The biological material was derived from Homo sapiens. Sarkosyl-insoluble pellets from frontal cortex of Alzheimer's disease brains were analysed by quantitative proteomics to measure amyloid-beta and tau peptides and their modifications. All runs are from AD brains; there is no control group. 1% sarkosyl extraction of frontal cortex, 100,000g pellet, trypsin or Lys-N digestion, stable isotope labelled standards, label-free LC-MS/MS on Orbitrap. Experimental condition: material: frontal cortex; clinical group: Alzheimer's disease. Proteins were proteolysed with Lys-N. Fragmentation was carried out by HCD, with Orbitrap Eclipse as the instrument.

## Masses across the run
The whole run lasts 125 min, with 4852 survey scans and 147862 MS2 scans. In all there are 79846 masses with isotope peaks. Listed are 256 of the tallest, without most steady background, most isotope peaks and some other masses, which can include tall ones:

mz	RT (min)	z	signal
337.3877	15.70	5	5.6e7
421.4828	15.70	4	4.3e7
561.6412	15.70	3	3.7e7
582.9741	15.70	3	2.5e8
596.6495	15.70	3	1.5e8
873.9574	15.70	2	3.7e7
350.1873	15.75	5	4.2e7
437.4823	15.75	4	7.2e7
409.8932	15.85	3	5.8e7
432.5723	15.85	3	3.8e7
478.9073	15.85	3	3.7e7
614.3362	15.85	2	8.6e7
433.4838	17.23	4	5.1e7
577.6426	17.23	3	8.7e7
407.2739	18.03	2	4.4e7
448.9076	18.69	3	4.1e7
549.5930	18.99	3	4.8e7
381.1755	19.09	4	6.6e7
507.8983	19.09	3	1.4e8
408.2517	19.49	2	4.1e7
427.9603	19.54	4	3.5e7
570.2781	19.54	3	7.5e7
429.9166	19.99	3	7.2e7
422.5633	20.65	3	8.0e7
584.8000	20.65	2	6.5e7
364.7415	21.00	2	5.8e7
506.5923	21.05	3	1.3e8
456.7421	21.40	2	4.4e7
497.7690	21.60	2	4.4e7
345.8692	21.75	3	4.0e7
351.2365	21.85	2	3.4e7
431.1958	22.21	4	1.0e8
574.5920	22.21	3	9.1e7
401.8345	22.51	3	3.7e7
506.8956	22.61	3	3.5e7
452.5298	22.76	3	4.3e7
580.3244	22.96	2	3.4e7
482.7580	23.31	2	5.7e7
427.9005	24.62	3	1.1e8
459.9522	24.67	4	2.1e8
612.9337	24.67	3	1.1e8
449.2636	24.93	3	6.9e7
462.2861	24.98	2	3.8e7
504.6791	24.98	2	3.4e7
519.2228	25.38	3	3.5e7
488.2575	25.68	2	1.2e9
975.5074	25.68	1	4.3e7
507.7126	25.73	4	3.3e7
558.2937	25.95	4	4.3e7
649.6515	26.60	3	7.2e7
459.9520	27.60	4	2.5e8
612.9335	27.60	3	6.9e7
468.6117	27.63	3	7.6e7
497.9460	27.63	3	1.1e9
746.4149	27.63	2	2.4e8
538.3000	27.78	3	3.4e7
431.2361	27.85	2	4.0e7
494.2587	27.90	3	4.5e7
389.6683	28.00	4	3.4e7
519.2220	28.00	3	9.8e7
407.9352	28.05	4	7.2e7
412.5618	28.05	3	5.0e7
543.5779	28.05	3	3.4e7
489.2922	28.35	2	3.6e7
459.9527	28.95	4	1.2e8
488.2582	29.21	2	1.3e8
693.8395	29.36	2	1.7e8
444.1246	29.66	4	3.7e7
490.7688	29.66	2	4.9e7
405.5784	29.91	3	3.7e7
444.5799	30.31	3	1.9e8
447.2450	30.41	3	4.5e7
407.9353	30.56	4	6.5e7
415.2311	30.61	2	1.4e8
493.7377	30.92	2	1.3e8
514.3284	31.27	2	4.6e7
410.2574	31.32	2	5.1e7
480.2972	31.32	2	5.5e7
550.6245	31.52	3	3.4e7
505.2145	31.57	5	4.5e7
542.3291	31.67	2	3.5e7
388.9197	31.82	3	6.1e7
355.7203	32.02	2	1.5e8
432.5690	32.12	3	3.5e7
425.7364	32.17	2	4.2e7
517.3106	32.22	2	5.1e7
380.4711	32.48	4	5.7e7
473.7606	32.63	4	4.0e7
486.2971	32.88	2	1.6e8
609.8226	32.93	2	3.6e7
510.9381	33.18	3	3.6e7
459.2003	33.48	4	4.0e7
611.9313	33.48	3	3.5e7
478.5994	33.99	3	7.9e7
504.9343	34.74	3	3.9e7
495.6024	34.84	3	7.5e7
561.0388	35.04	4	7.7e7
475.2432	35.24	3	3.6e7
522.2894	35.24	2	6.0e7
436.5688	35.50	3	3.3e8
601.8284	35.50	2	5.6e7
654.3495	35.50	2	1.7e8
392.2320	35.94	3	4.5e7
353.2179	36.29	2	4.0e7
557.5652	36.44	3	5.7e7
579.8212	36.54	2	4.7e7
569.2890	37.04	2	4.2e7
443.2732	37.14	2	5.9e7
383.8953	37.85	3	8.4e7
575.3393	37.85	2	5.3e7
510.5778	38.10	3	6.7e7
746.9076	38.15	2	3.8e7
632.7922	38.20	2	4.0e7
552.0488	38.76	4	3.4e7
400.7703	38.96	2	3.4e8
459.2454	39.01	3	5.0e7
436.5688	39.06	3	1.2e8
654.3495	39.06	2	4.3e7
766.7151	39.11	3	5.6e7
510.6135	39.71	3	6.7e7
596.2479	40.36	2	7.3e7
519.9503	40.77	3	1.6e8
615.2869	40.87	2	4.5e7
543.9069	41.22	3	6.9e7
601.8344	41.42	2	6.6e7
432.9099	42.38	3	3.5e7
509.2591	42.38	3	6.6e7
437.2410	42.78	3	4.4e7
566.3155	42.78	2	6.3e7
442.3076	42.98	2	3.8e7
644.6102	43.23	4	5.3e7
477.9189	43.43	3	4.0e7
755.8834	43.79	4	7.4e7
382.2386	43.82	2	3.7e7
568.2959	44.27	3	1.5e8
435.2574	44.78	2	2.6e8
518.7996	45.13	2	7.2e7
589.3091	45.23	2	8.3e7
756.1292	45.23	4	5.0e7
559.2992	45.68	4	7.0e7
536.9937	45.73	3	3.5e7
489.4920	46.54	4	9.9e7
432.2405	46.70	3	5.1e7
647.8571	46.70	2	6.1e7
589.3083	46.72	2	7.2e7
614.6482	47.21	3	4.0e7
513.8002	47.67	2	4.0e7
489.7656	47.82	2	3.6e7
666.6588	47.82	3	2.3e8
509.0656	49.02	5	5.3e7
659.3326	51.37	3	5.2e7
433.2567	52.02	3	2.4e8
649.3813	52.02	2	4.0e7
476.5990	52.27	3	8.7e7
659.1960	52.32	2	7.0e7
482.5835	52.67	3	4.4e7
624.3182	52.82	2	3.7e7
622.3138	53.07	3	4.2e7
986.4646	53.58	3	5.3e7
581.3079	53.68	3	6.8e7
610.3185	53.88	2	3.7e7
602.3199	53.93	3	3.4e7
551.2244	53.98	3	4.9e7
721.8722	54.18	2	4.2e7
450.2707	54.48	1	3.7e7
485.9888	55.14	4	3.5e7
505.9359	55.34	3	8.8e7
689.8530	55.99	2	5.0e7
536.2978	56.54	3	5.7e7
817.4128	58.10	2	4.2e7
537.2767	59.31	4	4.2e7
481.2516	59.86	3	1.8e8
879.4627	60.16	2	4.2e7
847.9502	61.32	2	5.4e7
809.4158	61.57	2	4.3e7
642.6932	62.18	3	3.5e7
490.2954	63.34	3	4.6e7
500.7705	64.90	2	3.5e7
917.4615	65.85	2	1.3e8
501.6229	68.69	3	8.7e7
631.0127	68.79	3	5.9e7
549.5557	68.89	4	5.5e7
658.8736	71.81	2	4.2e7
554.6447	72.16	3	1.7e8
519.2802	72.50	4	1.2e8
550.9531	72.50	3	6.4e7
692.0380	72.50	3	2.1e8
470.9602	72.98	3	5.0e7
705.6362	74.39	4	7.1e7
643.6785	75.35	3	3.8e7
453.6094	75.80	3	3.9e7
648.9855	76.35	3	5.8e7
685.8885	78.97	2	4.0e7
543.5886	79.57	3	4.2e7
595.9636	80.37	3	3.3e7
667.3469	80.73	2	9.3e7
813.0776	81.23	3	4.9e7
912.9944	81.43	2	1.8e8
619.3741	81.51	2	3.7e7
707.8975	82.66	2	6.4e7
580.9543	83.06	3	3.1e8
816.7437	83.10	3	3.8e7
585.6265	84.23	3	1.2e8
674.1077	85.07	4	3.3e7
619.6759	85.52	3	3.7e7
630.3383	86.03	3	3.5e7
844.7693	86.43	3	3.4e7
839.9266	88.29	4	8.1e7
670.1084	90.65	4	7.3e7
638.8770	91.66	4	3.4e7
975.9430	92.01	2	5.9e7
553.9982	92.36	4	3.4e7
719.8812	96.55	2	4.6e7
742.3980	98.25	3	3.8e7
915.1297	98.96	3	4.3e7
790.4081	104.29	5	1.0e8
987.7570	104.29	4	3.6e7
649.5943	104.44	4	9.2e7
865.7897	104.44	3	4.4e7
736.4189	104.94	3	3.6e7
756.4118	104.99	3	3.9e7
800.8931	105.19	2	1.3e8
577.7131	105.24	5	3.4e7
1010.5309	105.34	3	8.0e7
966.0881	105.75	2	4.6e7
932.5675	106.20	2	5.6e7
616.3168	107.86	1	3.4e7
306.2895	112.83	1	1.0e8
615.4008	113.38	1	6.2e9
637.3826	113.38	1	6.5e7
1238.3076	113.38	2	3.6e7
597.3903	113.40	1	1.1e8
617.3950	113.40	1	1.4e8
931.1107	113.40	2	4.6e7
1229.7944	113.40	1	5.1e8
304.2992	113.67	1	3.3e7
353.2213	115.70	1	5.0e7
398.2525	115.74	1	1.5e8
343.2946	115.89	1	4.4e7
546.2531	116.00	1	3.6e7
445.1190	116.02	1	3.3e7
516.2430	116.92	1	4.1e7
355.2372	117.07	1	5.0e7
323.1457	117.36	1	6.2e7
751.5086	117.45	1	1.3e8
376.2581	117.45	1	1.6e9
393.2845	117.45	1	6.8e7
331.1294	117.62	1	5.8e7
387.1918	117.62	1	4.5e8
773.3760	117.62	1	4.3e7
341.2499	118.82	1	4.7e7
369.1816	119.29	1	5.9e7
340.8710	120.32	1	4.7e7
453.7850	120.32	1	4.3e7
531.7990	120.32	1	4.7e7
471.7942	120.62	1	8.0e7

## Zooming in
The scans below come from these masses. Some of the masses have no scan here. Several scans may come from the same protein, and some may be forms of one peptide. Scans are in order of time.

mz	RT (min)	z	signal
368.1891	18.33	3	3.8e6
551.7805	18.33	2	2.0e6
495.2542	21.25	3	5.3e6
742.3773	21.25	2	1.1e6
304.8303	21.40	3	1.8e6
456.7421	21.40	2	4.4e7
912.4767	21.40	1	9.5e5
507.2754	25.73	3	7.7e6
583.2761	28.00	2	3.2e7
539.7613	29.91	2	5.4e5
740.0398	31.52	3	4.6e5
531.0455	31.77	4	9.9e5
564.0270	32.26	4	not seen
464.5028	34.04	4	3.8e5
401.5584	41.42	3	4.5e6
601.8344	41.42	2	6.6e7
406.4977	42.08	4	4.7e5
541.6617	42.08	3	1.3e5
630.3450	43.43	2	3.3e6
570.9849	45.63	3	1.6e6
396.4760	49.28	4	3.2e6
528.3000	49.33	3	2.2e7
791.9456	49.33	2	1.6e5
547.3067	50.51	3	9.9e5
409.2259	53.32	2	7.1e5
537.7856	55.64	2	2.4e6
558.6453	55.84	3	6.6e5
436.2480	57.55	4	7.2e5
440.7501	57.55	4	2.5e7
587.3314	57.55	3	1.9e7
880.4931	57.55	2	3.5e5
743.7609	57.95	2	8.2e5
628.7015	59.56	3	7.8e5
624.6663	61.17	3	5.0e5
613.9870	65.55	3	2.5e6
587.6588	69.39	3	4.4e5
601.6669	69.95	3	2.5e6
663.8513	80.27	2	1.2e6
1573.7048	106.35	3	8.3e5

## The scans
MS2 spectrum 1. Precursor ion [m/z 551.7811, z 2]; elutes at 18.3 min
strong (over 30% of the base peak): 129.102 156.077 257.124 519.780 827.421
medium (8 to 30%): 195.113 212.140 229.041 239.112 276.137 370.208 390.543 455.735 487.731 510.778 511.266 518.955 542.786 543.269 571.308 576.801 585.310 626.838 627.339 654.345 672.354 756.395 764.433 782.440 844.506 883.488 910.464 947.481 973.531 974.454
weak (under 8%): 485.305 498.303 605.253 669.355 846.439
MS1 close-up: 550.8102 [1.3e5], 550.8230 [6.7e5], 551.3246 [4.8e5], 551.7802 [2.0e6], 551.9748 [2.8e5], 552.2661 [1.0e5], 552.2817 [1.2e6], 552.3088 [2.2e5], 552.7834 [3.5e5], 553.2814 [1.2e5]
Matched peaks: 156.077 -> y1 +H, 257.124 -> y2 +T, 370.208 -> y3 +L, 498.303 -> y4 +K, 627.339 -> y5 +E, 756.395 -> y6 +E, 827.421 -> y7 +A, 974.454 -> y8 +M[+15.9949], 487.731 -> y8²⁺, 276.137 -> b2 +KM[+15.9949], 605.253 -> b5 +AEE, 846.439 -> b7 +KL, 947.481 -> b8 +T, 239.112 -> y2-H2O, 910.464 -> y8-CH4SO, 455.735 -> y8-CH4SO²⁺, 212.140 -> b2-CH4SO, 669.355 -> b6-CH4SO, 782.440 -> b7-CH4SO, 883.488 -> b8-CH4SO, 519.780 -> precursor-CH4SO²⁺, 543.269 -> precursor-NH3²⁺
Suggested sequence: KM[+15.9949]AEEKLTH
Posterior probability: 99%

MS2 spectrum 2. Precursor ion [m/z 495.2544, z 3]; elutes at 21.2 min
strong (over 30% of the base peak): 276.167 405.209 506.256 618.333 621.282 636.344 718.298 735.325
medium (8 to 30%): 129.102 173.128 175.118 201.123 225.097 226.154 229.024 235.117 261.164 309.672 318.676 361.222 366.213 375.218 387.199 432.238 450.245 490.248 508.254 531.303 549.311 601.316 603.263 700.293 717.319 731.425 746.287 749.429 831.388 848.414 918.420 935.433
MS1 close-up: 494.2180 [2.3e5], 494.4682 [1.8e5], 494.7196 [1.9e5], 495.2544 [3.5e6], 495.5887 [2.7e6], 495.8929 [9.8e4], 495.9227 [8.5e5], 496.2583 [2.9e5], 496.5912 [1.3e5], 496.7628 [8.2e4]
Matched peaks: 175.118 -> y1 +R, 276.167 -> y2 +T, 405.209 -> y3 +E, 506.256 -> y4 +T, 621.282 -> y5 +D, 735.325 -> y6 +N, 848.414 -> y7 +L, 935.433 -> y8 +S, 226.154 -> b2 +KP, 450.245 -> b4 +HS, 549.311 -> b5 +V, 636.344 -> b6 +S, 318.676 -> b6²⁺, 749.429 -> b7 +L, 375.218 -> b7²⁺, 432.238 -> b8²⁺ +N, 387.199 -> y3-H2O, 717.319 -> y6-H2O, 718.298 -> y6-NH3, 831.388 -> y7-NH3, 918.420 -> y8-NH3, 531.303 -> b5-H2O, 618.333 -> b6-H2O, 309.672 -> b6-H2O²⁺, 731.425 -> b7-H2O, 366.213 -> b7-H2O²⁺, 173.128 -> internal SL-CO, 201.123 -> internal SL, 225.097 -> internal HS, 235.117 -> internal PH, 508.254 -> internal PHSVS
Suggested sequence: KPHSVSLNDTETR
Posterior probability: 99%

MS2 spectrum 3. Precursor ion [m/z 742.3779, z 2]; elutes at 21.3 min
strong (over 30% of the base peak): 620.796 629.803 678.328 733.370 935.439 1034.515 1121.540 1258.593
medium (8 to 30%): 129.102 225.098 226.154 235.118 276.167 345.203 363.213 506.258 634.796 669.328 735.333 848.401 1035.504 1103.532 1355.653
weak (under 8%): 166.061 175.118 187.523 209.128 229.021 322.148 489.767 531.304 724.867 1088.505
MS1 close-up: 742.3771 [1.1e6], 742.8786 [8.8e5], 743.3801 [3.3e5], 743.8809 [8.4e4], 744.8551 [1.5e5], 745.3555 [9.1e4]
Same neutral mass as scan 2, in a different charge state and at about the same time. Shared peaks include scan 2's b2, y1, y2, y4, y7 and y8.
Matched peaks: 175.118 -> y1 +R, 276.167 -> y2 +T, 506.258 -> y4 +TE, 848.401 -> y7 +LND, 935.439 -> y8 +S, 1034.515 -> y9 +V, 1121.540 -> y10 +S, 1258.593 -> y11 +H, 629.803 -> y11²⁺, 1355.653 -> y12 +P, 678.328 -> y12²⁺, 226.154 -> b2 +KP, 363.213 -> b3 +H, 1103.532 -> y10-H2O, 620.796 -> y11-H2O²⁺, 669.328 -> y12-H2O²⁺, 209.128 -> b2-NH3, 345.203 -> b3-H2O, 531.304 -> b5-H2O, 733.370 -> precursor-H2O²⁺, 225.098 -> internal HS, 235.118 -> internal PH, 322.148 -> internal PHS
Suggested sequence: KPHSVSLNDTETR
Posterior probability: 99%

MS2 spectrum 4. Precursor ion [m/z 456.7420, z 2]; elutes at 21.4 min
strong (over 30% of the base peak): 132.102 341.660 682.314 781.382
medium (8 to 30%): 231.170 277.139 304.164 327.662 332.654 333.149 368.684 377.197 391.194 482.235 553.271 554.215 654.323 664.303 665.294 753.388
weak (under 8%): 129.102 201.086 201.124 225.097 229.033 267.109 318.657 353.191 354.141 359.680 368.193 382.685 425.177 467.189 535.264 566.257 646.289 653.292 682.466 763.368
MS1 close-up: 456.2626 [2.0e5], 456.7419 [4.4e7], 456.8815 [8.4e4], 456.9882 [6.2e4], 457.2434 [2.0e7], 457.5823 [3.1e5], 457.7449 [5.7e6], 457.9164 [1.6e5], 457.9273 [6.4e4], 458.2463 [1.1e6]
Matched peaks: 132.102 -> y1 +L, 231.170 -> y2 +V, 353.191 -> b3 +KSH, 482.235 -> b4 +E, 553.271 -> b5 +A, 277.139 -> b5²⁺, 682.314 -> b6 +E, 341.660 -> b6²⁺, 781.382 -> b7 +V, 391.194 -> b7²⁺, 535.264 -> b5-H2O, 664.303 -> b6-H2O, 665.294 -> b6-NH3, 332.654 -> b6-H2O²⁺, 333.149 -> b6-NH3²⁺, 763.368 -> b7-H2O, 382.685 -> b7-NH3²⁺, 654.323 -> a6, 753.388 -> a7, 201.086 -> internal EA, 225.097 -> internal SH, 267.109 -> internal HE, 354.141 -> internal SHE, 425.177 -> internal SHEA, 467.189 -> internal HEAE
Suggested sequence: KSHEAEVL
Posterior probability: 99%

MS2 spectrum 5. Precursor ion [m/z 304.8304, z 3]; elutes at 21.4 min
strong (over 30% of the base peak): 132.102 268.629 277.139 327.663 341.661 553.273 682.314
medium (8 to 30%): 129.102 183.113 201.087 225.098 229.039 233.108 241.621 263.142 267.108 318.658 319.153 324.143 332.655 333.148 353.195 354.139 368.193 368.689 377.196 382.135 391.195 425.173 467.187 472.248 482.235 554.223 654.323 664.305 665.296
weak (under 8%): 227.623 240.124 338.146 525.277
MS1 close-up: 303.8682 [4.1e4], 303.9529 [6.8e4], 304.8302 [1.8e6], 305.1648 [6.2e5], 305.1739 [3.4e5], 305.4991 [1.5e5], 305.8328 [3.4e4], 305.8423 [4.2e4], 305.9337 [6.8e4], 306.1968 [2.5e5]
Same neutral mass as scan 4, at another charge and at about the same time. The peaks in common include that scan's b3, b4, b5, b5²⁺, b6, b6²⁺, b7²⁺ and y1.
Matched peaks: 132.102 -> y1 +L, 353.195 -> b3 +KSH, 482.235 -> b4 +E, 241.621 -> b4²⁺, 553.273 -> b5 +A, 277.139 -> b5²⁺, 682.314 -> b6 +E, 341.661 -> b6²⁺, 391.195 -> b7²⁺ +V, 233.108 -> b4-NH3²⁺, 268.629 -> b5-NH3²⁺, 664.305 -> b6-H2O, 332.655 -> b6-H2O²⁺, 333.148 -> b6-NH3²⁺, 525.277 -> a5, 654.323 -> a6, 201.087 -> internal EA, 225.098 -> internal SH, 267.108 -> internal HE, 338.146 -> internal HEA, 354.139 -> internal SHE, 467.187 -> internal HEAE
Suggested sequence: KSHEAEVL
Posterior probability: 99%

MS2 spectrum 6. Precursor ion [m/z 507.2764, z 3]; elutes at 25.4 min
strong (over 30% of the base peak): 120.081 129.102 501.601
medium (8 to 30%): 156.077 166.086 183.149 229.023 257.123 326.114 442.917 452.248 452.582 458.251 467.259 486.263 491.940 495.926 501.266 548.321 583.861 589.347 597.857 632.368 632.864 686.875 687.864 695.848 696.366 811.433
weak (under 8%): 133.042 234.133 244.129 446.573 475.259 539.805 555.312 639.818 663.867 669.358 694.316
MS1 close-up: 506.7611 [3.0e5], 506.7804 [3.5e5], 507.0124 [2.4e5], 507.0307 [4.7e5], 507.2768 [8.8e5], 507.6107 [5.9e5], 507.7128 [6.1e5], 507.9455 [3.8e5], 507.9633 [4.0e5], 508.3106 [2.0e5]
Matched peaks: 166.086 -> y1 +F, 326.114 -> y2 +C[+57.0215], 639.818 -> y10²⁺, 696.366 -> y11²⁺ +L, 811.433 -> b7, 548.321 -> b9²⁺ +RK, 597.857 -> b10²⁺ +V, 687.864 -> y11-NH3²⁺, 539.805 -> b9-NH3²⁺, 589.347 -> b10-NH3²⁺, 669.358 -> b11-NH3²⁺, 501.266 -> precursor-H2O³⁺, 501.601 -> precursor-NH3³⁺, 120.081 -> imm. F, 133.042 -> imm. C(cam)
Suggested sequence: KLRNPSDRKVC[+57.0215]F
Posterior probability: 99%

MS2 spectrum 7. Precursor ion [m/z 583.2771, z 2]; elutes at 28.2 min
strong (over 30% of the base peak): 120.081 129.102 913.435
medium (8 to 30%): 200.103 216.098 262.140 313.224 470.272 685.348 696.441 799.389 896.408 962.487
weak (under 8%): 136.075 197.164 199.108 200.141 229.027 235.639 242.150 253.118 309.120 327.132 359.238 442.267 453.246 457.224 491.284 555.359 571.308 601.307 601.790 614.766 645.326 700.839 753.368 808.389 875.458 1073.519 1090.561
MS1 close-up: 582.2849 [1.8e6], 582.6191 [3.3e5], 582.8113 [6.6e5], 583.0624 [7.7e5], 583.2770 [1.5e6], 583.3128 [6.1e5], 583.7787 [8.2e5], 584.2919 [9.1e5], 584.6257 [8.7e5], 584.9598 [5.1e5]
Matched peaks: 253.118 -> y2 +FS, 200.141 -> b2 +KA, 313.224 -> b3 +I, 442.267 -> b4 +E, 571.308 -> b5 +E, 685.348 -> b6 +N, 799.389 -> b7 +N, 913.435 -> b8 +N, 457.224 -> b8²⁺, 896.408 -> b8-NH3, 120.081 -> imm. F
Suggested sequence: KAIEENNNFS
Posterior probability: 60%
Alternative assignments: KALEENNNFS 35%
I/L variants: identical fragment masses.
Another precursor seems to contribute: KAAAQLLQSQAQQSGAQQTKKD, charge 4, m/z 582.81; its peaks: 262.140 -> y2, 470.272 -> b5, 491.284 -> y4, 696.441 -> b7, 875.458 -> y8, 962.487 -> y9

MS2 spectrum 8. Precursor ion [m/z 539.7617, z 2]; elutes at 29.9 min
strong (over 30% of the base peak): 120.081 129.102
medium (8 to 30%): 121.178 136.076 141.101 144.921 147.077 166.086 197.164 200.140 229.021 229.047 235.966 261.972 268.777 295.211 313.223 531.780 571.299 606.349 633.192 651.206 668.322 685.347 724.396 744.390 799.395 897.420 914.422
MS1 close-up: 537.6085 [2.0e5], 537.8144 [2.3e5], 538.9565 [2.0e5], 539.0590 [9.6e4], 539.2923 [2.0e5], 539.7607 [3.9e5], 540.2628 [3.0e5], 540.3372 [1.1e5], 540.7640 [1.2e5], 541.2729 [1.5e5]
Matched peaks: 166.086 -> y1 +F, 200.140 -> b2 +KA, 313.223 -> b3 +I, 571.299 -> b5 +EE, 685.347 -> b6 +N, 799.395 -> b7 +N, 295.211 -> b3-H2O, 668.322 -> b6-NH3, 120.081 -> imm. F
Suggested sequence: KAIEENNNF
Posterior probability: 60%
Alternative assignments: KALEENNNF 40%
I/L variants: identical fragment masses.

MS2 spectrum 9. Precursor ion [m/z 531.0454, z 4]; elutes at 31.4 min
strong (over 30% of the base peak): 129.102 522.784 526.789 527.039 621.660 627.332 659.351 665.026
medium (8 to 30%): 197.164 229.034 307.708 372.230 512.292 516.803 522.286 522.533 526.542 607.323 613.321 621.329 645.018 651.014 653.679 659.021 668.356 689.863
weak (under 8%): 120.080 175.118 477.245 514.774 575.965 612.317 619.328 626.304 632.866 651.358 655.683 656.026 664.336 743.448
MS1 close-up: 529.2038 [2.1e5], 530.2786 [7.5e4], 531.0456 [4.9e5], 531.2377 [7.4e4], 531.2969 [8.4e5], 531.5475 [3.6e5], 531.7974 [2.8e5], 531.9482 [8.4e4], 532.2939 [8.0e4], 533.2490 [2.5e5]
Matched peaks: 175.118 -> y1 +R, 307.708 -> y5²⁺, 743.448 -> y6 +E, 372.230 -> y6²⁺, 632.866 -> y10²⁺, 512.292 -> y12³⁺ +NR, 627.332 -> y15³⁺ +SEE, 665.026 -> y16³⁺ +L, 689.863 -> b11²⁺, 526.542 -> precursor-H2O⁴⁺, 526.789 -> precursor-NH3⁴⁺, 527.039 -> precursor-NH3⁴⁺+i
Suggested sequence: KLSEENRHLRDEGLRLR
Posterior probability: 90%

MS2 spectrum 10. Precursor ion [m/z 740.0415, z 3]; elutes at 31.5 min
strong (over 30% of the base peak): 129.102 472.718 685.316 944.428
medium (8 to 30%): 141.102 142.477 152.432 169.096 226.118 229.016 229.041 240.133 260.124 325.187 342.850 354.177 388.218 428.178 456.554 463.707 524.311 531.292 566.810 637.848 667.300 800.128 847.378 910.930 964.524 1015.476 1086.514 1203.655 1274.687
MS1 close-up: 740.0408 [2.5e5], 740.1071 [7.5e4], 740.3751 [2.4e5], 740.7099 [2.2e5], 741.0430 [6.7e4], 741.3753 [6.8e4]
Matched peaks: 260.124 -> y3 +PSG, 388.218 -> y4 +K, 847.378 -> y9, 944.428 -> y10 +P, 472.718 -> y10²⁺, 1015.476 -> y11 +A, 1086.514 -> y12 +A, 524.311 -> b5, 964.524 -> b9, 531.292 -> b10²⁺ +P, 566.810 -> b11²⁺ +A, 1203.655 -> b12 +A, 1274.687 -> b13 +A, 637.848 -> b13²⁺, 463.707 -> y10-H2O²⁺, 141.102 -> internal AP-CO, 169.096 -> internal AP, 226.118 -> internal QP, 240.133 -> internal PAA, 325.187 -> internal PVQ, 354.177 -> internal QPQ, 428.178 -> internal PGGTD
Suggested sequence: KAPVQPQQSPAAAPGGTDEKPSG
Posterior probability: 90%

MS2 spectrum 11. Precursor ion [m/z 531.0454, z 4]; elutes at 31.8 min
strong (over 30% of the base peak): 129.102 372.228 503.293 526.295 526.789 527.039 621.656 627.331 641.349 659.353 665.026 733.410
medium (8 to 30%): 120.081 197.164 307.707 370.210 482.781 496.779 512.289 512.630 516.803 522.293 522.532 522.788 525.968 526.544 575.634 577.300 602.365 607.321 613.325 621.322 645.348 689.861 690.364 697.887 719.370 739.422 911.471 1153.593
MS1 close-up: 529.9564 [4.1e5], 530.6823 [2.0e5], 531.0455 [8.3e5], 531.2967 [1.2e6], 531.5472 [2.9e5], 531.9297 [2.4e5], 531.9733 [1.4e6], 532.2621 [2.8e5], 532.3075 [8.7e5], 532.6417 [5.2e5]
The same precursor as scan 9 and at about the same time. Recurring here: scan 9's b11²⁺, y5²⁺, y6²⁺, y12³⁺, y15³⁺ and y16³⁺.
Matched peaks: 307.707 -> y5²⁺, 372.228 -> y6²⁺ +E, 512.289 -> y12³⁺, 627.331 -> y15³⁺ +SEE, 665.026 -> y16³⁺ +L, 689.861 -> b11²⁺, 526.544 -> precursor-H2O⁴⁺, 526.789 -> precursor-NH3⁴⁺, 527.039 -> precursor-NH3⁴⁺+i, 690.364 -> b11²⁺+i
Suggested sequence: KLSEENRHLRDEGLRLR
Posterior probability: 90%
Another precursor seems to contribute: KAIKELGDHVTNLR, charge 3, m/z 531.97; its peaks: 503.293 -> y4, 739.422 -> y6, 911.471 -> y8, 1153.593 -> y10

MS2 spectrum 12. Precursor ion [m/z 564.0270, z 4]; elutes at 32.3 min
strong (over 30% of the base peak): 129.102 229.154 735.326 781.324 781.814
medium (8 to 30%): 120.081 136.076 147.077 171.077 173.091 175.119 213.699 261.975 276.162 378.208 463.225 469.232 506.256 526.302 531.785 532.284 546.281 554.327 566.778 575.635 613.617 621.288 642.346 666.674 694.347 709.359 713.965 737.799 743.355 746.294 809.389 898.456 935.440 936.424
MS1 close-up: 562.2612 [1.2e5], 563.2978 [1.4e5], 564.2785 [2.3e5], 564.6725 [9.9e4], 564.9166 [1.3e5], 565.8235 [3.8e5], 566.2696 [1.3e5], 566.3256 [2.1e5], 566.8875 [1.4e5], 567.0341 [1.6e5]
Against scan 2, the neutral mass is about 769.34 Da heavier. Shared peaks include scan 2's y1, y2, y4, y5, y6 and y8.
Matched peaks: 175.119 -> y1 +R, 276.162 -> y2 +T, 506.256 -> y4 +TE, 621.288 -> y5 +D, 735.326 -> y6 +N, 935.440 -> y8 +SL, 898.456 -> b8, 566.778 -> b10²⁺ +PH, 469.232 -> b13³⁺ +SVS, 120.081 -> b2-H2O²⁺, 694.347 -> b13-H2O²⁺
Suggested sequence: KQDGPM[+15.9949]PKPHSVSLNDTETR
Posterior probability: 90%

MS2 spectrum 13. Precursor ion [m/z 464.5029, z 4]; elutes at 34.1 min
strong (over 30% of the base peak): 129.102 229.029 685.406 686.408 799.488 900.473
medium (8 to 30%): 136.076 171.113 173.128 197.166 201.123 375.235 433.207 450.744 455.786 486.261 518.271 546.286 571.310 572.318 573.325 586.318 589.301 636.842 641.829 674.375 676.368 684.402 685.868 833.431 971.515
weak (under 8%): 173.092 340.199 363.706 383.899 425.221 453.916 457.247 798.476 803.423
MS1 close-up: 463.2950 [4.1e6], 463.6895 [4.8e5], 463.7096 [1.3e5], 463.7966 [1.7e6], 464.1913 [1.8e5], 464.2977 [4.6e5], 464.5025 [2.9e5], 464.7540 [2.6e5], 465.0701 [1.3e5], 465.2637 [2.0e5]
Matched peaks: 433.207 -> y3 +REE, 546.286 -> y4 +L, 674.375 -> y5 +K, 803.423 -> y6 +E, 900.473 -> y7 +P, 450.744 -> y7²⁺, 971.515 -> y8 +A, 586.318 -> y10²⁺ +SL, 636.842 -> y11²⁺ +T, 457.247 -> y12³⁺ +P, 486.261 -> b5, 676.368 -> y12-H2O²⁺, 340.199 -> b4-H2O, 518.271 -> b11-NH3²⁺
Suggested sequence: KAASQPTSLAPEKLREE
Posterior probability: 99%

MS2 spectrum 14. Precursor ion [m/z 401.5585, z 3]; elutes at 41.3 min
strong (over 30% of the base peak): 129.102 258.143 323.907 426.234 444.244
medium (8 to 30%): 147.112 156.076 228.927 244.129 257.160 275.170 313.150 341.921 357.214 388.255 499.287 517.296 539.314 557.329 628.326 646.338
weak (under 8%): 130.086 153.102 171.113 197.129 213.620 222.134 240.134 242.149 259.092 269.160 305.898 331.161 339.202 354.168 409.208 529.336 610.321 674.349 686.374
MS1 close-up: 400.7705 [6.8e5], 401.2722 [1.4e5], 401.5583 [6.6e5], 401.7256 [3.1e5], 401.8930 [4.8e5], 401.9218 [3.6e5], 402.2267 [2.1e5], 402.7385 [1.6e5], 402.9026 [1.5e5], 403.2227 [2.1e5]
Matched peaks: 147.112 -> y1 +K, 275.170 -> y2 +Q, 388.255 -> y3 +I, 517.296 -> y4 +E, 646.338 -> y5 +E, 244.129 -> b2 +KD, 357.214 -> b3 +L, 444.244 -> b4 +S, 557.329 -> b5 +L, 686.374 -> b6 +E, 129.102 -> y1-H2O, 130.086 -> y1-NH3, 257.160 -> y2-H2O, 258.143 -> y2-NH3, 499.287 -> y4-H2O, 628.326 -> y5-H2O, 339.202 -> b3-H2O, 426.234 -> b4-H2O, 213.620 -> b4-H2O²⁺, 539.314 -> b5-H2O, 529.336 -> a5, 242.149 -> internal IQ, 259.092 -> internal EE
Suggested sequence: KDLSLEEIQK
Posterior probability: 99%

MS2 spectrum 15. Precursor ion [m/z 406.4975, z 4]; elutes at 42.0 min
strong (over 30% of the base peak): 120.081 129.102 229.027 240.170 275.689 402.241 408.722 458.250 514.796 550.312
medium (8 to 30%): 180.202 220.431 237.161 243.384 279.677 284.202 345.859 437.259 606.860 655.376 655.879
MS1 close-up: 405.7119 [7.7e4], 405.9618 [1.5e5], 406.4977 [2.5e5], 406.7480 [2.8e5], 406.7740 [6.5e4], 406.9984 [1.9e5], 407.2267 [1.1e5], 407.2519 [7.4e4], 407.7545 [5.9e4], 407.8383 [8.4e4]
Matched peaks: 279.677 -> y4²⁺, 408.722 -> y6²⁺ +EE, 458.250 -> y7²⁺ +V, 514.796 -> y8²⁺ +L, 550.312 -> y9²⁺ +A, 606.860 -> y10²⁺ +L, 655.376 -> y11²⁺ +P, 437.259 -> y11³⁺, 402.241 -> precursor-NH3⁴⁺, 655.879 -> y11²⁺+i
Suggested sequence: KGKPLALVEEIRNR
Posterior probability: 99%

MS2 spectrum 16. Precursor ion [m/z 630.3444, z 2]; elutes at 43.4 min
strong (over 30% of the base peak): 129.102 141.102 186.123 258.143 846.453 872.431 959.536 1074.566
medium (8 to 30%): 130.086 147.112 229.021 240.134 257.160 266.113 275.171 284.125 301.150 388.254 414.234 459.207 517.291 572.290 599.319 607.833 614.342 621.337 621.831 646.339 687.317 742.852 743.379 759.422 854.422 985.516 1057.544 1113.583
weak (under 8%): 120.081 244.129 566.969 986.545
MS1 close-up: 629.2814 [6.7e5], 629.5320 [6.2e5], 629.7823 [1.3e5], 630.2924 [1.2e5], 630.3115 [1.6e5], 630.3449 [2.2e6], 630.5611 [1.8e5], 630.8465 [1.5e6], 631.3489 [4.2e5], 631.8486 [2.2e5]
Compared with scan 14, this peptide measures about 57.02 Da heavier. Recurring here: scan 14's y1, y2, y3, y4 and y5. Moved by the same mass: that scan's b2 to 301.150, b3 to 414.234, b5 to 614.342.
Matched peaks: 147.112 -> y1 +K, 275.171 -> y2 +Q, 388.254 -> y3 +I, 517.291 -> y4 +E, 646.339 -> y5 +E, 759.422 -> y6 +L, 846.453 -> y7 +S, 959.536 -> y8 +L, 1074.566 -> y9 +D, 186.123 -> b1 +[+57.0215]-K, 301.150 -> b2 +D, 414.234 -> b3 +L, 614.342 -> b5 +SL, 872.431 -> b7 +EE, 985.516 -> b8 +I, 1113.583 -> b9 +Q, 129.102 -> y1-H2O, 130.086 -> y1-NH3, 257.160 -> y2-H2O, 258.143 -> y2-NH3, 1057.544 -> y9-NH3, 284.125 -> b2-NH3, 854.422 -> b7-H2O, 621.337 -> precursor-H2O²⁺, 621.831 -> precursor-NH3²⁺, 459.207 -> internal SLEE
Suggested sequence: [+57.0215]-KDLSLEEIQK
Posterior probability: 75%
Alternative assignments: K[+57.0215]DLSLEEIQK 15%
The site of the modification is ambiguous.

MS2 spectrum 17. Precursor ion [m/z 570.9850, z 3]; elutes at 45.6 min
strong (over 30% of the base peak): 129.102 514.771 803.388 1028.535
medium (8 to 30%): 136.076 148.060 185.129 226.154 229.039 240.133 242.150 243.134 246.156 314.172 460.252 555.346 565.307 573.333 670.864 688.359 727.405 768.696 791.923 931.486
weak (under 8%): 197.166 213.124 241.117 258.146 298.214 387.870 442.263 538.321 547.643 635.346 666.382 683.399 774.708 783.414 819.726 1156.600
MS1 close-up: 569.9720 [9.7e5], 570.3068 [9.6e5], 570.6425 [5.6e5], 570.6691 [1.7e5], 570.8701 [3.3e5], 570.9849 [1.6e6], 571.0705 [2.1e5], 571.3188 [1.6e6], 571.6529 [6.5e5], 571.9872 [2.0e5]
Matched peaks: 246.156 -> y2 +RA, 460.252 -> y4 +VD, 573.333 -> y5 +I, 688.359 -> y6 +D, 803.388 -> y7 +D, 931.486 -> y8 +K, 1028.535 -> y9 +P, 514.771 -> y9²⁺, 1156.600 -> y10 +Q, 635.346 -> y11²⁺ +L, 670.864 -> y12²⁺ +A, 727.405 -> y13²⁺ +L, 791.923 -> y14²⁺ +E, 258.146 -> b2 +KE, 442.263 -> b4 +LA, 555.346 -> b5 +L, 683.399 -> b6 +Q, 783.414 -> y14-NH3²⁺, 240.133 -> b2-H2O, 241.117 -> b2-NH3, 213.124 -> b4-NH3²⁺, 538.321 -> b5-NH3, 666.382 -> b6-NH3, 565.307 -> precursor-NH3³⁺, 185.129 -> internal LA, 226.154 -> internal PK, 242.150 -> internal LQ, 243.134 -> internal EL, 298.214 -> internal LAL, 314.172 -> internal ELA
Suggested sequence: KELALQPKDDIVDRA
Posterior probability: 99%

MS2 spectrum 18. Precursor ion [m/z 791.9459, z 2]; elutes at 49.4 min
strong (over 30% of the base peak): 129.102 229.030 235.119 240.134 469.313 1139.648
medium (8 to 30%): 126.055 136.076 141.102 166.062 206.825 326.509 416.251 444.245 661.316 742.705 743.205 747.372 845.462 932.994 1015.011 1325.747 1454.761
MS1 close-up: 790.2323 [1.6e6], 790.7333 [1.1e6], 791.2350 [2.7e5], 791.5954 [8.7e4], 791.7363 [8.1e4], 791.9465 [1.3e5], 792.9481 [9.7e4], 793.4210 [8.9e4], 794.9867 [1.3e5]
Matched peaks: 469.313 -> y4, 1139.648 -> y10, 1325.747 -> y12 +SV, 444.245 -> b4, 129.102 -> y1-H2O, 240.134 -> b2-H2O, 416.251 -> a4
Suggested sequence: KESVPEFPLSPPKK
Posterior probability: 90%

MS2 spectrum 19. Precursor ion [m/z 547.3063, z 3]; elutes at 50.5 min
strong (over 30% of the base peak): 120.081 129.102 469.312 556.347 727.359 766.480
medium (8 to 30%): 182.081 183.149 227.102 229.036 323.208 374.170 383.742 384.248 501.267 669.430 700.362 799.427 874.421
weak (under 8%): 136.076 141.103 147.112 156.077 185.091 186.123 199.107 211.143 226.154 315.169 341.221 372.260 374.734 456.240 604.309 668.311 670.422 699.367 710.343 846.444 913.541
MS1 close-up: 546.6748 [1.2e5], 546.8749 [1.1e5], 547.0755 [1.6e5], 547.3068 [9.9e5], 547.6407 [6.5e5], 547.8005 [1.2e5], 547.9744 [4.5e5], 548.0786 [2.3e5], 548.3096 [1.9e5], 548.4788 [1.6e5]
Matched peaks: 147.112 -> y1 +K, 372.260 -> y3 +PK, 469.312 -> y4 +P, 556.347 -> y5 +S, 669.430 -> y6 +L, 766.480 -> y7 +P, 383.742 -> y7²⁺, 913.541 -> y8 +F, 315.169 -> b2 +K[+57.0215]E, 501.267 -> b4 +SV, 727.359 -> b6 +PE, 874.421 -> b7 +F, 129.102 -> y1-H2O, 374.734 -> y7-H2O²⁺, 710.343 -> b6-NH3, 699.367 -> a6, 183.149 -> internal PL-CO, 185.091 -> internal SP, 199.107 -> internal PE-CO, 211.143 -> internal PL, 226.154 -> internal PK, 227.102 -> internal PE, 323.208 -> internal PPK, 374.170 -> internal PEF, 120.081 -> imm. F
Suggested sequence: K[+57.0215]ESVPEFPLSPPKK
Posterior probability: 40%
Alternative assignments: [+57.0215]-KESVPEFPLSPPKK 40%; KE[+57.0215]SVPEFPLSPPKK 10%
The site of the modification is ambiguous.

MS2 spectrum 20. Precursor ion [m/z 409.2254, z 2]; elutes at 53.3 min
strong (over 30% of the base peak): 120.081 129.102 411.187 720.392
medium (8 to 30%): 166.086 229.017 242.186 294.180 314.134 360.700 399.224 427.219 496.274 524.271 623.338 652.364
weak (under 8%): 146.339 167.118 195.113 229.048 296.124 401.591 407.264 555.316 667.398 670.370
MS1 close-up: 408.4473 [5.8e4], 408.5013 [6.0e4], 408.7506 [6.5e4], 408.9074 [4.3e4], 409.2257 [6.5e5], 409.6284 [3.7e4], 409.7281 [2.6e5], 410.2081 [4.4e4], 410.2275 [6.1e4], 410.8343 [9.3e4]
Matched peaks: 166.086 -> y1 +F, 294.180 -> y2 +K, 407.264 -> y3 +L, 623.338 -> y5 +TD, 720.392 -> y6 +P, 360.700 -> y6²⁺, 195.113 -> b2 +PP, 411.187 -> b4 +TD, 524.271 -> b5 +L, 652.364 -> b6 +K, 167.118 -> a2, 496.274 -> a5, 242.186 -> internal LK, 296.124 -> internal PTD-H2O, 314.134 -> internal PTD, 427.219 -> internal PTDL, 555.316 -> internal PTDLK, 120.081 -> imm. F
Suggested sequence: PPTDLKF
Posterior probability: 99%

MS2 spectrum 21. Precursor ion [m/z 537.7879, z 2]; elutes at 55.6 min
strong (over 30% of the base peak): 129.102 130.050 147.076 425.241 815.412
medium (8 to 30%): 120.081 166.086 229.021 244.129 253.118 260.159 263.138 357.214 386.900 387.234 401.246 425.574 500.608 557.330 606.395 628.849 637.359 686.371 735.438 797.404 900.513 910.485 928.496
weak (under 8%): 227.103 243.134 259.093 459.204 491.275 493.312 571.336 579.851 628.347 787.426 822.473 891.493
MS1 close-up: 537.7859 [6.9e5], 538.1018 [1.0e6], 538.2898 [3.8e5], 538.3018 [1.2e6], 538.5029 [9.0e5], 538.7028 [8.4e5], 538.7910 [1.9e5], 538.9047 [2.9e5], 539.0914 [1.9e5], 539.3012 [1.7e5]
Compared with scan 14, this peptide measures about 128.09 Da lighter. Shared peaks include scan 14's b2, b3, b5 and b6. Shifted by that mass: that scan's y2 to 147.076 (y1 here), y3 to 260.159 (y2 here).
Matched peaks: 147.076 -> y1 +Q, 260.159 -> y2 +I, 244.129 -> b2 +KD, 357.214 -> b3 +L, 557.330 -> b5 +SL, 686.371 -> b6 +E, 815.412 -> b7 +E, 928.496 -> b8 +I, 130.050 -> y1-NH3, 243.134 -> y2-NH3, 227.103 -> b2-NH3, 797.404 -> b7-H2O, 910.485 -> b8-H2O, 259.093 -> internal EE
Suggested sequence: KDLSLEEIQ
Posterior probability: 99%

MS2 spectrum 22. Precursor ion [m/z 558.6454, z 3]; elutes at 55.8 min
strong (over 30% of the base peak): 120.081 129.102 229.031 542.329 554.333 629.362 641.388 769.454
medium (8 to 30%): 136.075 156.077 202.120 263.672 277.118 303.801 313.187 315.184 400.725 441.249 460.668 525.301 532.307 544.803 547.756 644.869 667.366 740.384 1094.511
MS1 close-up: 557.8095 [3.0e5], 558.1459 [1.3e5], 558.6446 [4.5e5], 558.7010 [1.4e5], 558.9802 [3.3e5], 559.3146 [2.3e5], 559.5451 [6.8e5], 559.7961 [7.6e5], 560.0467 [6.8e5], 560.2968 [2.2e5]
Matched peaks: 532.307 -> y6, 629.362 -> y7 +P, 315.184 -> y7²⁺, 542.329 -> b5, 769.454 -> b7 +VQ, 525.301 -> b5-NH3, 277.118 -> internal FE, 313.187 -> internal VNV, 120.081 -> imm. F
Suggested sequence: KTVNVVQFEPSKGAIG
Posterior probability: 90%

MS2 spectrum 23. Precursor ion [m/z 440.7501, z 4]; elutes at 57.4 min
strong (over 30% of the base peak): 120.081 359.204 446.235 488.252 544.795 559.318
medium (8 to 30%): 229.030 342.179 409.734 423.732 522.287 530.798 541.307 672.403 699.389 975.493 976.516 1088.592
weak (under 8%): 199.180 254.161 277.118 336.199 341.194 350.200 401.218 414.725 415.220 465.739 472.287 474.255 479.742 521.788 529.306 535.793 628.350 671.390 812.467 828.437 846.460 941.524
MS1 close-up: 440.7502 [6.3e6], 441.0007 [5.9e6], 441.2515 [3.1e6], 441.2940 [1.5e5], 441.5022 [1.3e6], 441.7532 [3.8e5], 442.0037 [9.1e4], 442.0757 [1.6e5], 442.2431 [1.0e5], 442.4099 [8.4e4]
Matched peaks: 359.204 -> y3 +PRS, 446.235 -> y4 +S, 559.318 -> y5 +L, 672.403 -> y6 +I, 628.350 -> b6, 699.389 -> b7 +A, 350.200 -> b7²⁺, 846.460 -> b8 +F, 423.732 -> b8²⁺, 975.493 -> b9 +E, 488.252 -> b9²⁺, 1088.592 -> b10 +L, 544.795 -> b10²⁺, 341.194 -> y3-H2O, 342.179 -> y3-NH3, 541.307 -> y5-H2O, 414.725 -> b8-H2O²⁺, 415.220 -> b8-NH3²⁺, 479.742 -> b9-NH3²⁺, 535.793 -> b10-H2O²⁺, 671.390 -> a7, 254.161 -> internal PR, 277.118 -> internal FE, 120.081 -> imm. F
Suggested sequence: KRASGQAFELILSPRS
Posterior probability: 99%

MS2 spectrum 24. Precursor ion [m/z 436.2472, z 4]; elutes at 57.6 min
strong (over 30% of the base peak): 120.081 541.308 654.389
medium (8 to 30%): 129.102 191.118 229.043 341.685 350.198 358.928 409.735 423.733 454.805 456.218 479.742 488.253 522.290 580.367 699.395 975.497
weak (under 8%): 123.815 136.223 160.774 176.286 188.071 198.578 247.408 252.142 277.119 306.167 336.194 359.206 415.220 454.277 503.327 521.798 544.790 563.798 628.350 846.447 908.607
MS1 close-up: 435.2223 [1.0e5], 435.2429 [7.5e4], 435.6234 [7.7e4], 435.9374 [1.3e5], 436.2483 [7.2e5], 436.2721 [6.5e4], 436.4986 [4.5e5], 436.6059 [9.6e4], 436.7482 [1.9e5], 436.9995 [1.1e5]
Matched peaks: 359.206 -> y3 +PRS, 541.308 -> y5 +LS[-18.0106], 654.389 -> y6 +I, 522.290 -> y9²⁺ +FEL, 628.350 -> b6, 699.395 -> b7 +A, 350.198 -> b7²⁺, 846.447 -> b8 +F, 423.733 -> b8²⁺, 975.497 -> b9 +E, 488.253 -> b9²⁺, 544.790 -> b10²⁺ +L, 306.167 -> b6-NH3²⁺, 341.685 -> b7-NH3²⁺, 415.220 -> b8-NH3²⁺, 479.742 -> b9-NH3²⁺, 277.119 -> internal FE, 120.081 -> imm. F
Suggested sequence: KRASGQAFELILS[-18.0106]PRS
Posterior probability: 35%
Alternative assignments: KRASGQAFELILSPRS[-18.0106] 5%; other 60%
The site of the modification is ambiguous.

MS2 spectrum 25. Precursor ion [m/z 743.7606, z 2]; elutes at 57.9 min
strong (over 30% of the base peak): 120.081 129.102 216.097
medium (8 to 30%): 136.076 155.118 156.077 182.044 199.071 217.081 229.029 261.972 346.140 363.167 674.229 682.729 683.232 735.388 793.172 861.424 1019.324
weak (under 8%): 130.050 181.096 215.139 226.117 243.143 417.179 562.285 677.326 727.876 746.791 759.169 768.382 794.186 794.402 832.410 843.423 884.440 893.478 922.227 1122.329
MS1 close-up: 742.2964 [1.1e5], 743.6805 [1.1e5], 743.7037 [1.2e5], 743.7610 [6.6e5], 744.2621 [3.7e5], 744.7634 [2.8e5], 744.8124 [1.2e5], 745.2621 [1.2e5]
Matched peaks: none made
Suggested sequence: no reliable match

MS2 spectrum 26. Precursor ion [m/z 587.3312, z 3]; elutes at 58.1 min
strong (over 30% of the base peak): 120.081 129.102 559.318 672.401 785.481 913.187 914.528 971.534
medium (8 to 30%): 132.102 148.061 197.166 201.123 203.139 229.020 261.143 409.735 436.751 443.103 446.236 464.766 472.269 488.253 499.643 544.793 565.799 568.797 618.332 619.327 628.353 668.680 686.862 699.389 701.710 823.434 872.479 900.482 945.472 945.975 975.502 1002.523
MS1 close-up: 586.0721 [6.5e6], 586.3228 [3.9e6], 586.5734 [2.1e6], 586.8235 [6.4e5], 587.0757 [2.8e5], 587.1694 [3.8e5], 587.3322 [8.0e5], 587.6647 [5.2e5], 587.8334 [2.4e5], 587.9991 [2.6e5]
The same neutral mass as scan 23, at another charge. Recurring here: scan 23's b6, b7, b9, b9²⁺, b10²⁺, y4, y5 and y6.
Matched peaks: 446.236 -> y4, 559.318 -> y5 +L, 672.401 -> y6 +I, 785.481 -> y7 +L, 914.528 -> y8 +E, 628.353 -> b6, 699.389 -> b7 +A, 975.502 -> b9 +FE, 488.253 -> b9²⁺, 544.793 -> b10²⁺ +L, 120.081 -> imm. F
Suggested sequence: KRASGQAFELILSPRS
Posterior probability: 90%

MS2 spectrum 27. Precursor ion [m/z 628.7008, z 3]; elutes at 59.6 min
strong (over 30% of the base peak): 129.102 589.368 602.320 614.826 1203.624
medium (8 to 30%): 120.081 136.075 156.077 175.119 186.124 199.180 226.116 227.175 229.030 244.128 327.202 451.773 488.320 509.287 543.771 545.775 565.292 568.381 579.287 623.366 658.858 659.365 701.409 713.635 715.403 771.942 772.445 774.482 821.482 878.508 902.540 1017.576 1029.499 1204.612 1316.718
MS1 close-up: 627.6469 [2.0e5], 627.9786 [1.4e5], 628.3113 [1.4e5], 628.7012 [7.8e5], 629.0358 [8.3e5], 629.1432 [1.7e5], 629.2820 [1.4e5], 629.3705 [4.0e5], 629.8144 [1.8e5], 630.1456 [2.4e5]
Matched peaks: 175.119 -> y1 +R, 488.320 -> y4 +SLI, 589.368 -> y5 +T, 774.482 -> y7 +GK, 902.540 -> y9 +GA, 451.773 -> y9²⁺, 1017.576 -> y10 +D, 509.287 -> y10²⁺, 1203.624 -> y12 +GE, 602.320 -> y12²⁺, 1316.718 -> y13 +L, 658.858 -> y13²⁺, 715.403 -> y14²⁺ +L, 771.942 -> y15²⁺ +L, 821.482 -> y16²⁺ +V, 878.508 -> y17²⁺ +N, 568.381 -> b5, 565.292 -> y11-NH3²⁺, 226.116 -> b2-NH3, 186.124 -> internal GK, 199.180 -> internal LL-CO, 227.175 -> internal LL, 327.202 -> internal NVL, 659.365 -> y13²⁺+i, 772.445 -> y15²⁺+i
Suggested sequence: KNVLLLGEDGAGKTSLIR
Posterior probability: 99%

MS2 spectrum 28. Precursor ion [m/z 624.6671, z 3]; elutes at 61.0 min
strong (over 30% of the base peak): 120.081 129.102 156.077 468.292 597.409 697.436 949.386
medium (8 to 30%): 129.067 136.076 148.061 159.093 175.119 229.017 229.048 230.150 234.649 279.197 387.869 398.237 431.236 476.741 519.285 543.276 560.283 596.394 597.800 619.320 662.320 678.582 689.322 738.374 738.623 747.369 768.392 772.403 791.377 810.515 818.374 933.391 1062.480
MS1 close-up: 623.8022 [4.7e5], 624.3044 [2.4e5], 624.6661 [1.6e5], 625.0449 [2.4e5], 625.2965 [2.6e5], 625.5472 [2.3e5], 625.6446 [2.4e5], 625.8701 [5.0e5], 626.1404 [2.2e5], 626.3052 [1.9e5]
Matched peaks: 175.119 -> y1 +R, 468.292 -> y4 +PPV, 234.649 -> y4²⁺, 596.394 -> y5 +K, 697.436 -> y6 +T, 810.515 -> y7 +I, 772.403 -> y13²⁺, 949.386 -> b8, 1062.480 -> b9 +I, 120.081 -> imm. F
Suggested sequence: KAEDNFEDIITKPPVR
Posterior probability: 90%

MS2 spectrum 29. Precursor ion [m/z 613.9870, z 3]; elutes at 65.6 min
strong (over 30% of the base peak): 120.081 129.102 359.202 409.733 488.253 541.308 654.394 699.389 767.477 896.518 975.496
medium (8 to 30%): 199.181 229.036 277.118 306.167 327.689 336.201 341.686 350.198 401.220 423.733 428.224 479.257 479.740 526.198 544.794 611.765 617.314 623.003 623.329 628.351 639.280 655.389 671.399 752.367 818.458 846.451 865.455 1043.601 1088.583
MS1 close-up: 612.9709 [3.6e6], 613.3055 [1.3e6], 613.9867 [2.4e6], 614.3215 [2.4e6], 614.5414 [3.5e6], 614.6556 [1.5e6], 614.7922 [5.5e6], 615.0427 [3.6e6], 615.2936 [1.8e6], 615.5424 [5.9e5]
Against scan 26, the neutral mass is about 79.97 Da heavier. Shared peaks include that scan's b6, b7, b9, b9²⁺ and b10²⁺. Moved by the same mass: scan 26's y4 to 526.198, y5 to 639.280, y6 to 752.367, y7 to 865.455.
Matched peaks: 359.202 -> y3 +PRS, 526.198 -> y4 +S[+79.9663], 639.280 -> y5 +L, 752.367 -> y6 +I, 865.455 -> y7 +L, 628.351 -> b6, 699.389 -> b7 +A, 350.198 -> b7²⁺, 846.451 -> b8 +F, 423.733 -> b8²⁺, 975.496 -> b9 +E, 488.253 -> b9²⁺, 1088.583 -> b10 +L, 544.794 -> b10²⁺, 428.224 -> y4-H3PO4, 541.308 -> y5-H3PO4, 654.394 -> y6-H3PO4, 767.477 -> y7-H3PO4, 896.518 -> y8-H3PO4, 306.167 -> b6-NH3²⁺, 341.686 -> b7-NH3²⁺, 479.740 -> b9-NH3²⁺, 818.458 -> a8, 277.118 -> internal FE, 120.081 -> imm. F
Suggested sequence: KRASGQAFELILS[+79.9663]PRS
Posterior probability: 90%
Alternative assignments: KRASGQAFELILSPRS[+79.9663] 5%
The site of the modification is ambiguous.

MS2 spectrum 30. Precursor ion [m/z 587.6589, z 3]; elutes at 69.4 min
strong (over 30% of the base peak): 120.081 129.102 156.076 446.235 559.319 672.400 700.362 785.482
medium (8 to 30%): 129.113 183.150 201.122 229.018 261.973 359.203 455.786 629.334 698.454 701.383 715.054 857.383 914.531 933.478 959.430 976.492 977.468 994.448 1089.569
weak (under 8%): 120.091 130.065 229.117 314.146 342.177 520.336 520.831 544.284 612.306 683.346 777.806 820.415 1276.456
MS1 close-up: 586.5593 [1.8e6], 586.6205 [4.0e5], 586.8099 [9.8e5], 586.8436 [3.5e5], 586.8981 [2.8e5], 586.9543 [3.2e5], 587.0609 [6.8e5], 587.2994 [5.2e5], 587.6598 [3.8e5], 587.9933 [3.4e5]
Matched peaks: 359.203 -> y3 +PRS, 446.235 -> y4 +S, 559.319 -> y5 +L, 672.400 -> y6 +I, 785.482 -> y7 +L, 914.531 -> y8 +E, 629.334 -> b6, 700.362 -> b7 +A, 976.492 -> b9 +FE, 1089.569 -> b10 +L, 342.177 -> y3-NH3, 612.306 -> b6-NH3, 683.346 -> b7-NH3, 201.122 -> internal LS, 120.081 -> imm. F, 129.113 -> imm. R
Suggested sequence: KR[+0.9840]ASGQAFELILSPRS
Posterior probability: 50%
Alternative assignments: KRASGQ[+0.9840]AFELILSPRS 45%
The site of the modification is ambiguous.

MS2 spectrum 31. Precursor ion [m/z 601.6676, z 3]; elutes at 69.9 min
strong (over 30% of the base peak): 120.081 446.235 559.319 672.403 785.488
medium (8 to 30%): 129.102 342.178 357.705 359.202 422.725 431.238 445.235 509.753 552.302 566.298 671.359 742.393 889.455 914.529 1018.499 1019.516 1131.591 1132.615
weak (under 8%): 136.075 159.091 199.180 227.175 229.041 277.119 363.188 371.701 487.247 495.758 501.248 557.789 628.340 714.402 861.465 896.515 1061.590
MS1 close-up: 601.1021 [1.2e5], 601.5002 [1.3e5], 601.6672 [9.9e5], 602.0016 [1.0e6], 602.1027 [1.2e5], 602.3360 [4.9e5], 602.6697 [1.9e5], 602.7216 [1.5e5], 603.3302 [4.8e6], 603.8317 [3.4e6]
Matched peaks: 359.202 -> y3 +PRS, 446.235 -> y4 +S, 559.319 -> y5 +L, 672.403 -> y6 +I, 785.488 -> y7 +L, 914.529 -> y8 +E, 1061.590 -> y9 +F, 671.359 -> b6, 742.393 -> b7 +A, 371.701 -> b7²⁺, 889.455 -> b8 +F, 445.235 -> b8²⁺, 1018.499 -> b9 +E, 509.753 -> b9²⁺, 1131.591 -> b10 +L, 566.298 -> b10²⁺, 342.178 -> y3-NH3, 896.515 -> y8-H2O, 363.188 -> b7-NH3²⁺, 501.248 -> b9-NH3²⁺, 557.789 -> b10-NH3²⁺, 714.402 -> a7, 861.465 -> a8, 199.180 -> internal LI-CO, 227.175 -> internal LI, 277.119 -> internal FE, 120.081 -> imm. F
Suggested sequence: [+43.0058]-KRASGQAFELILSPRS
Posterior probability: 30%
Alternative assignments: K[+43.0058]RASGQAFELILSPRS 20%; other 50%
The site of the modification is ambiguous.

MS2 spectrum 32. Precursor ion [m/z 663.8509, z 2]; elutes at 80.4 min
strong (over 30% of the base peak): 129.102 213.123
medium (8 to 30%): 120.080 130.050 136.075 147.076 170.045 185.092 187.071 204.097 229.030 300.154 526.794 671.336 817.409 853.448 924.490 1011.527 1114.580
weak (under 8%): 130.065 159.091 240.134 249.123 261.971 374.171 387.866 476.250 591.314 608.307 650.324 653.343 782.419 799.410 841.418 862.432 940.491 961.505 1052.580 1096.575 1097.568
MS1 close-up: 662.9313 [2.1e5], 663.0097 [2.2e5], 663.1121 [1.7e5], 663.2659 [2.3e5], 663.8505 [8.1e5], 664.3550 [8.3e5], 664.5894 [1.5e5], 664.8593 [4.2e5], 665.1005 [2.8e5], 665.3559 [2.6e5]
Matched peaks: 213.123 -> y2 +PP, 300.154 -> y3 +S, 817.409 -> b7, 1114.580 -> b10 +PLS, 240.134 -> b2-H2O, 799.410 -> b7-H2O, 1096.575 -> b10-H2O, 1097.568 -> b10-NH3, 374.171 -> internal PEF, 671.336 -> internal PEFPLS, 120.080 -> imm. F
Suggested sequence: KESVPEFPLSPP
Posterior probability: 90%

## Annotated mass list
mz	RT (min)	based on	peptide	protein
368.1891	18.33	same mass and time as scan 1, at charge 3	KM[+15.9949]AEEKLTH	STMN1
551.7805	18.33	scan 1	KM[+15.9949]AEEKLTH	STMN1
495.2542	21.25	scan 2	KPHSVSLNDTETR	VAPA
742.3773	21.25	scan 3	KPHSVSLNDTETR	VAPA
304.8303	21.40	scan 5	KSHEAEVL	STMN1
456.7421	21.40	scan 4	KSHEAEVL	STMN1
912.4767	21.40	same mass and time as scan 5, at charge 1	KSHEAEVL	STMN1
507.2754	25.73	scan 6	KLRNPSDRKVC[+57.0215]F	VAPA
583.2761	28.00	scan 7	KAIEENNNFS (I or L uncertain)	STMN1 (or a close relative)
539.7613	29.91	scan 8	KAIEENNNF (I or L uncertain)	STMN1 (or a close relative)
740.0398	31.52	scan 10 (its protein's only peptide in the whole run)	KAPVQPQQSPAAAPGGTDEKPSG	PSMD2 (rests on one peptide)
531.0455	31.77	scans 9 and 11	KLSEENRHLRDEGLRLR	VAPA
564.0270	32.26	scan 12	KQDGPM[+15.9949]PKPHSVSLNDTETR	VAPA
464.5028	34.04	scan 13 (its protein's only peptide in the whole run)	KAASQPTSLAPEKLREE	MBOAT7 (rests on one peptide)
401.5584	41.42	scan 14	KDLSLEEIQK	STMN1 (or a close relative)
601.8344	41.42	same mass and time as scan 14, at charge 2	KDLSLEEIQK	STMN1 (or a close relative)
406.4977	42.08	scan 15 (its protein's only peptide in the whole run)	KGKPLALVEEIRNR	NTPCR (rests on one peptide)
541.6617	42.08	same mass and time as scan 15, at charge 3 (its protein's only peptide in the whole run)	KGKPLALVEEIRNR	NTPCR (rests on one peptide)
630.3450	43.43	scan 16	[+57.0215]-KDLSLEEIQK (site uncertain)	STMN1 (or a close relative)
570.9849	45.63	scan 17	KELALQPKDDIVDRA	GARS1
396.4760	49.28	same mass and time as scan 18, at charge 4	KESVPEFPLSPPKK	STMN1
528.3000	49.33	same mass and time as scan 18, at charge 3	KESVPEFPLSPPKK	STMN1
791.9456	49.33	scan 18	KESVPEFPLSPPKK	STMN1
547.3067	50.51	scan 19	K[+57.0215]ESVPEFPLSPPKK (site uncertain)	STMN1
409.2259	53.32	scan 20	PPTDLKF	VAPA
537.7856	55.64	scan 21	KDLSLEEIQ	STMN1 (or a close relative)
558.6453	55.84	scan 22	KTVNVVQFEPSKGAIG	GARS1
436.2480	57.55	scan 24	KRASGQAFELILS[-18.0106]PRS (only a guess)	STMN1, if the peptide is right
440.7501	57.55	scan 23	KRASGQAFELILSPRS	STMN1
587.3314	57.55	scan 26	KRASGQAFELILSPRS	STMN1
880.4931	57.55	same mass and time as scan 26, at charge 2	KRASGQAFELILSPRS	STMN1
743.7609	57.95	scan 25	no label	-
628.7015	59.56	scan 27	KNVLLLGEDGAGKTSLIR	DYNC1LI1
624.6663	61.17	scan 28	KAEDNFEDIITKPPVR	DYNC1LI1
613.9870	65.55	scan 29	KRASGQAFELILS[+79.9663]PRS (site uncertain)	STMN1
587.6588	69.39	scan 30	KR[+0.9840]ASGQAFELILSPRS (site uncertain)	STMN1
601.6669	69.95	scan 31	[+43.0058]-KRASGQAFELILSPRS (only a guess)	STMN1, if the peptide is right
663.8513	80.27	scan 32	KESVPEFPLSPP	STMN1
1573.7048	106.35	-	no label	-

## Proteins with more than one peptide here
- Scans 1, 4, 5, 7, 8, 14, 16, 18, 19, 21, 23, 26, 29, 30 and 32: 9 peptides of Stathmin (STMN1, P16949). These scans cover residues 13-52, 62-69 and 85-103 of its 149 residues. 4 of the peptides could also come from a close relative. Scans 24 and 31 may belong here too.
- Scans 2, 3, 6, 9, 11, 12 and 20: 5 peptides of Vesicle-associated membrane protein-associated protein A (VAPA, Q9P0L0). These scans cover residues 19-25, 38-49, 154-173 and 188-204 of its 249 residues.
- Scans 17 and 22: 2 peptides of Glycine--tRNA ligase (GARS1, P41250). These scans cover residues 108-122 and 490-505 of its 739 residues.
- Scans 27 and 28: 2 peptides of Cytoplasmic dynein 1 light intermediate chain 1 (DYNC1LI1, Q9Y6G9). These scans cover residues 68-85 and 344-359 of its 523 residues.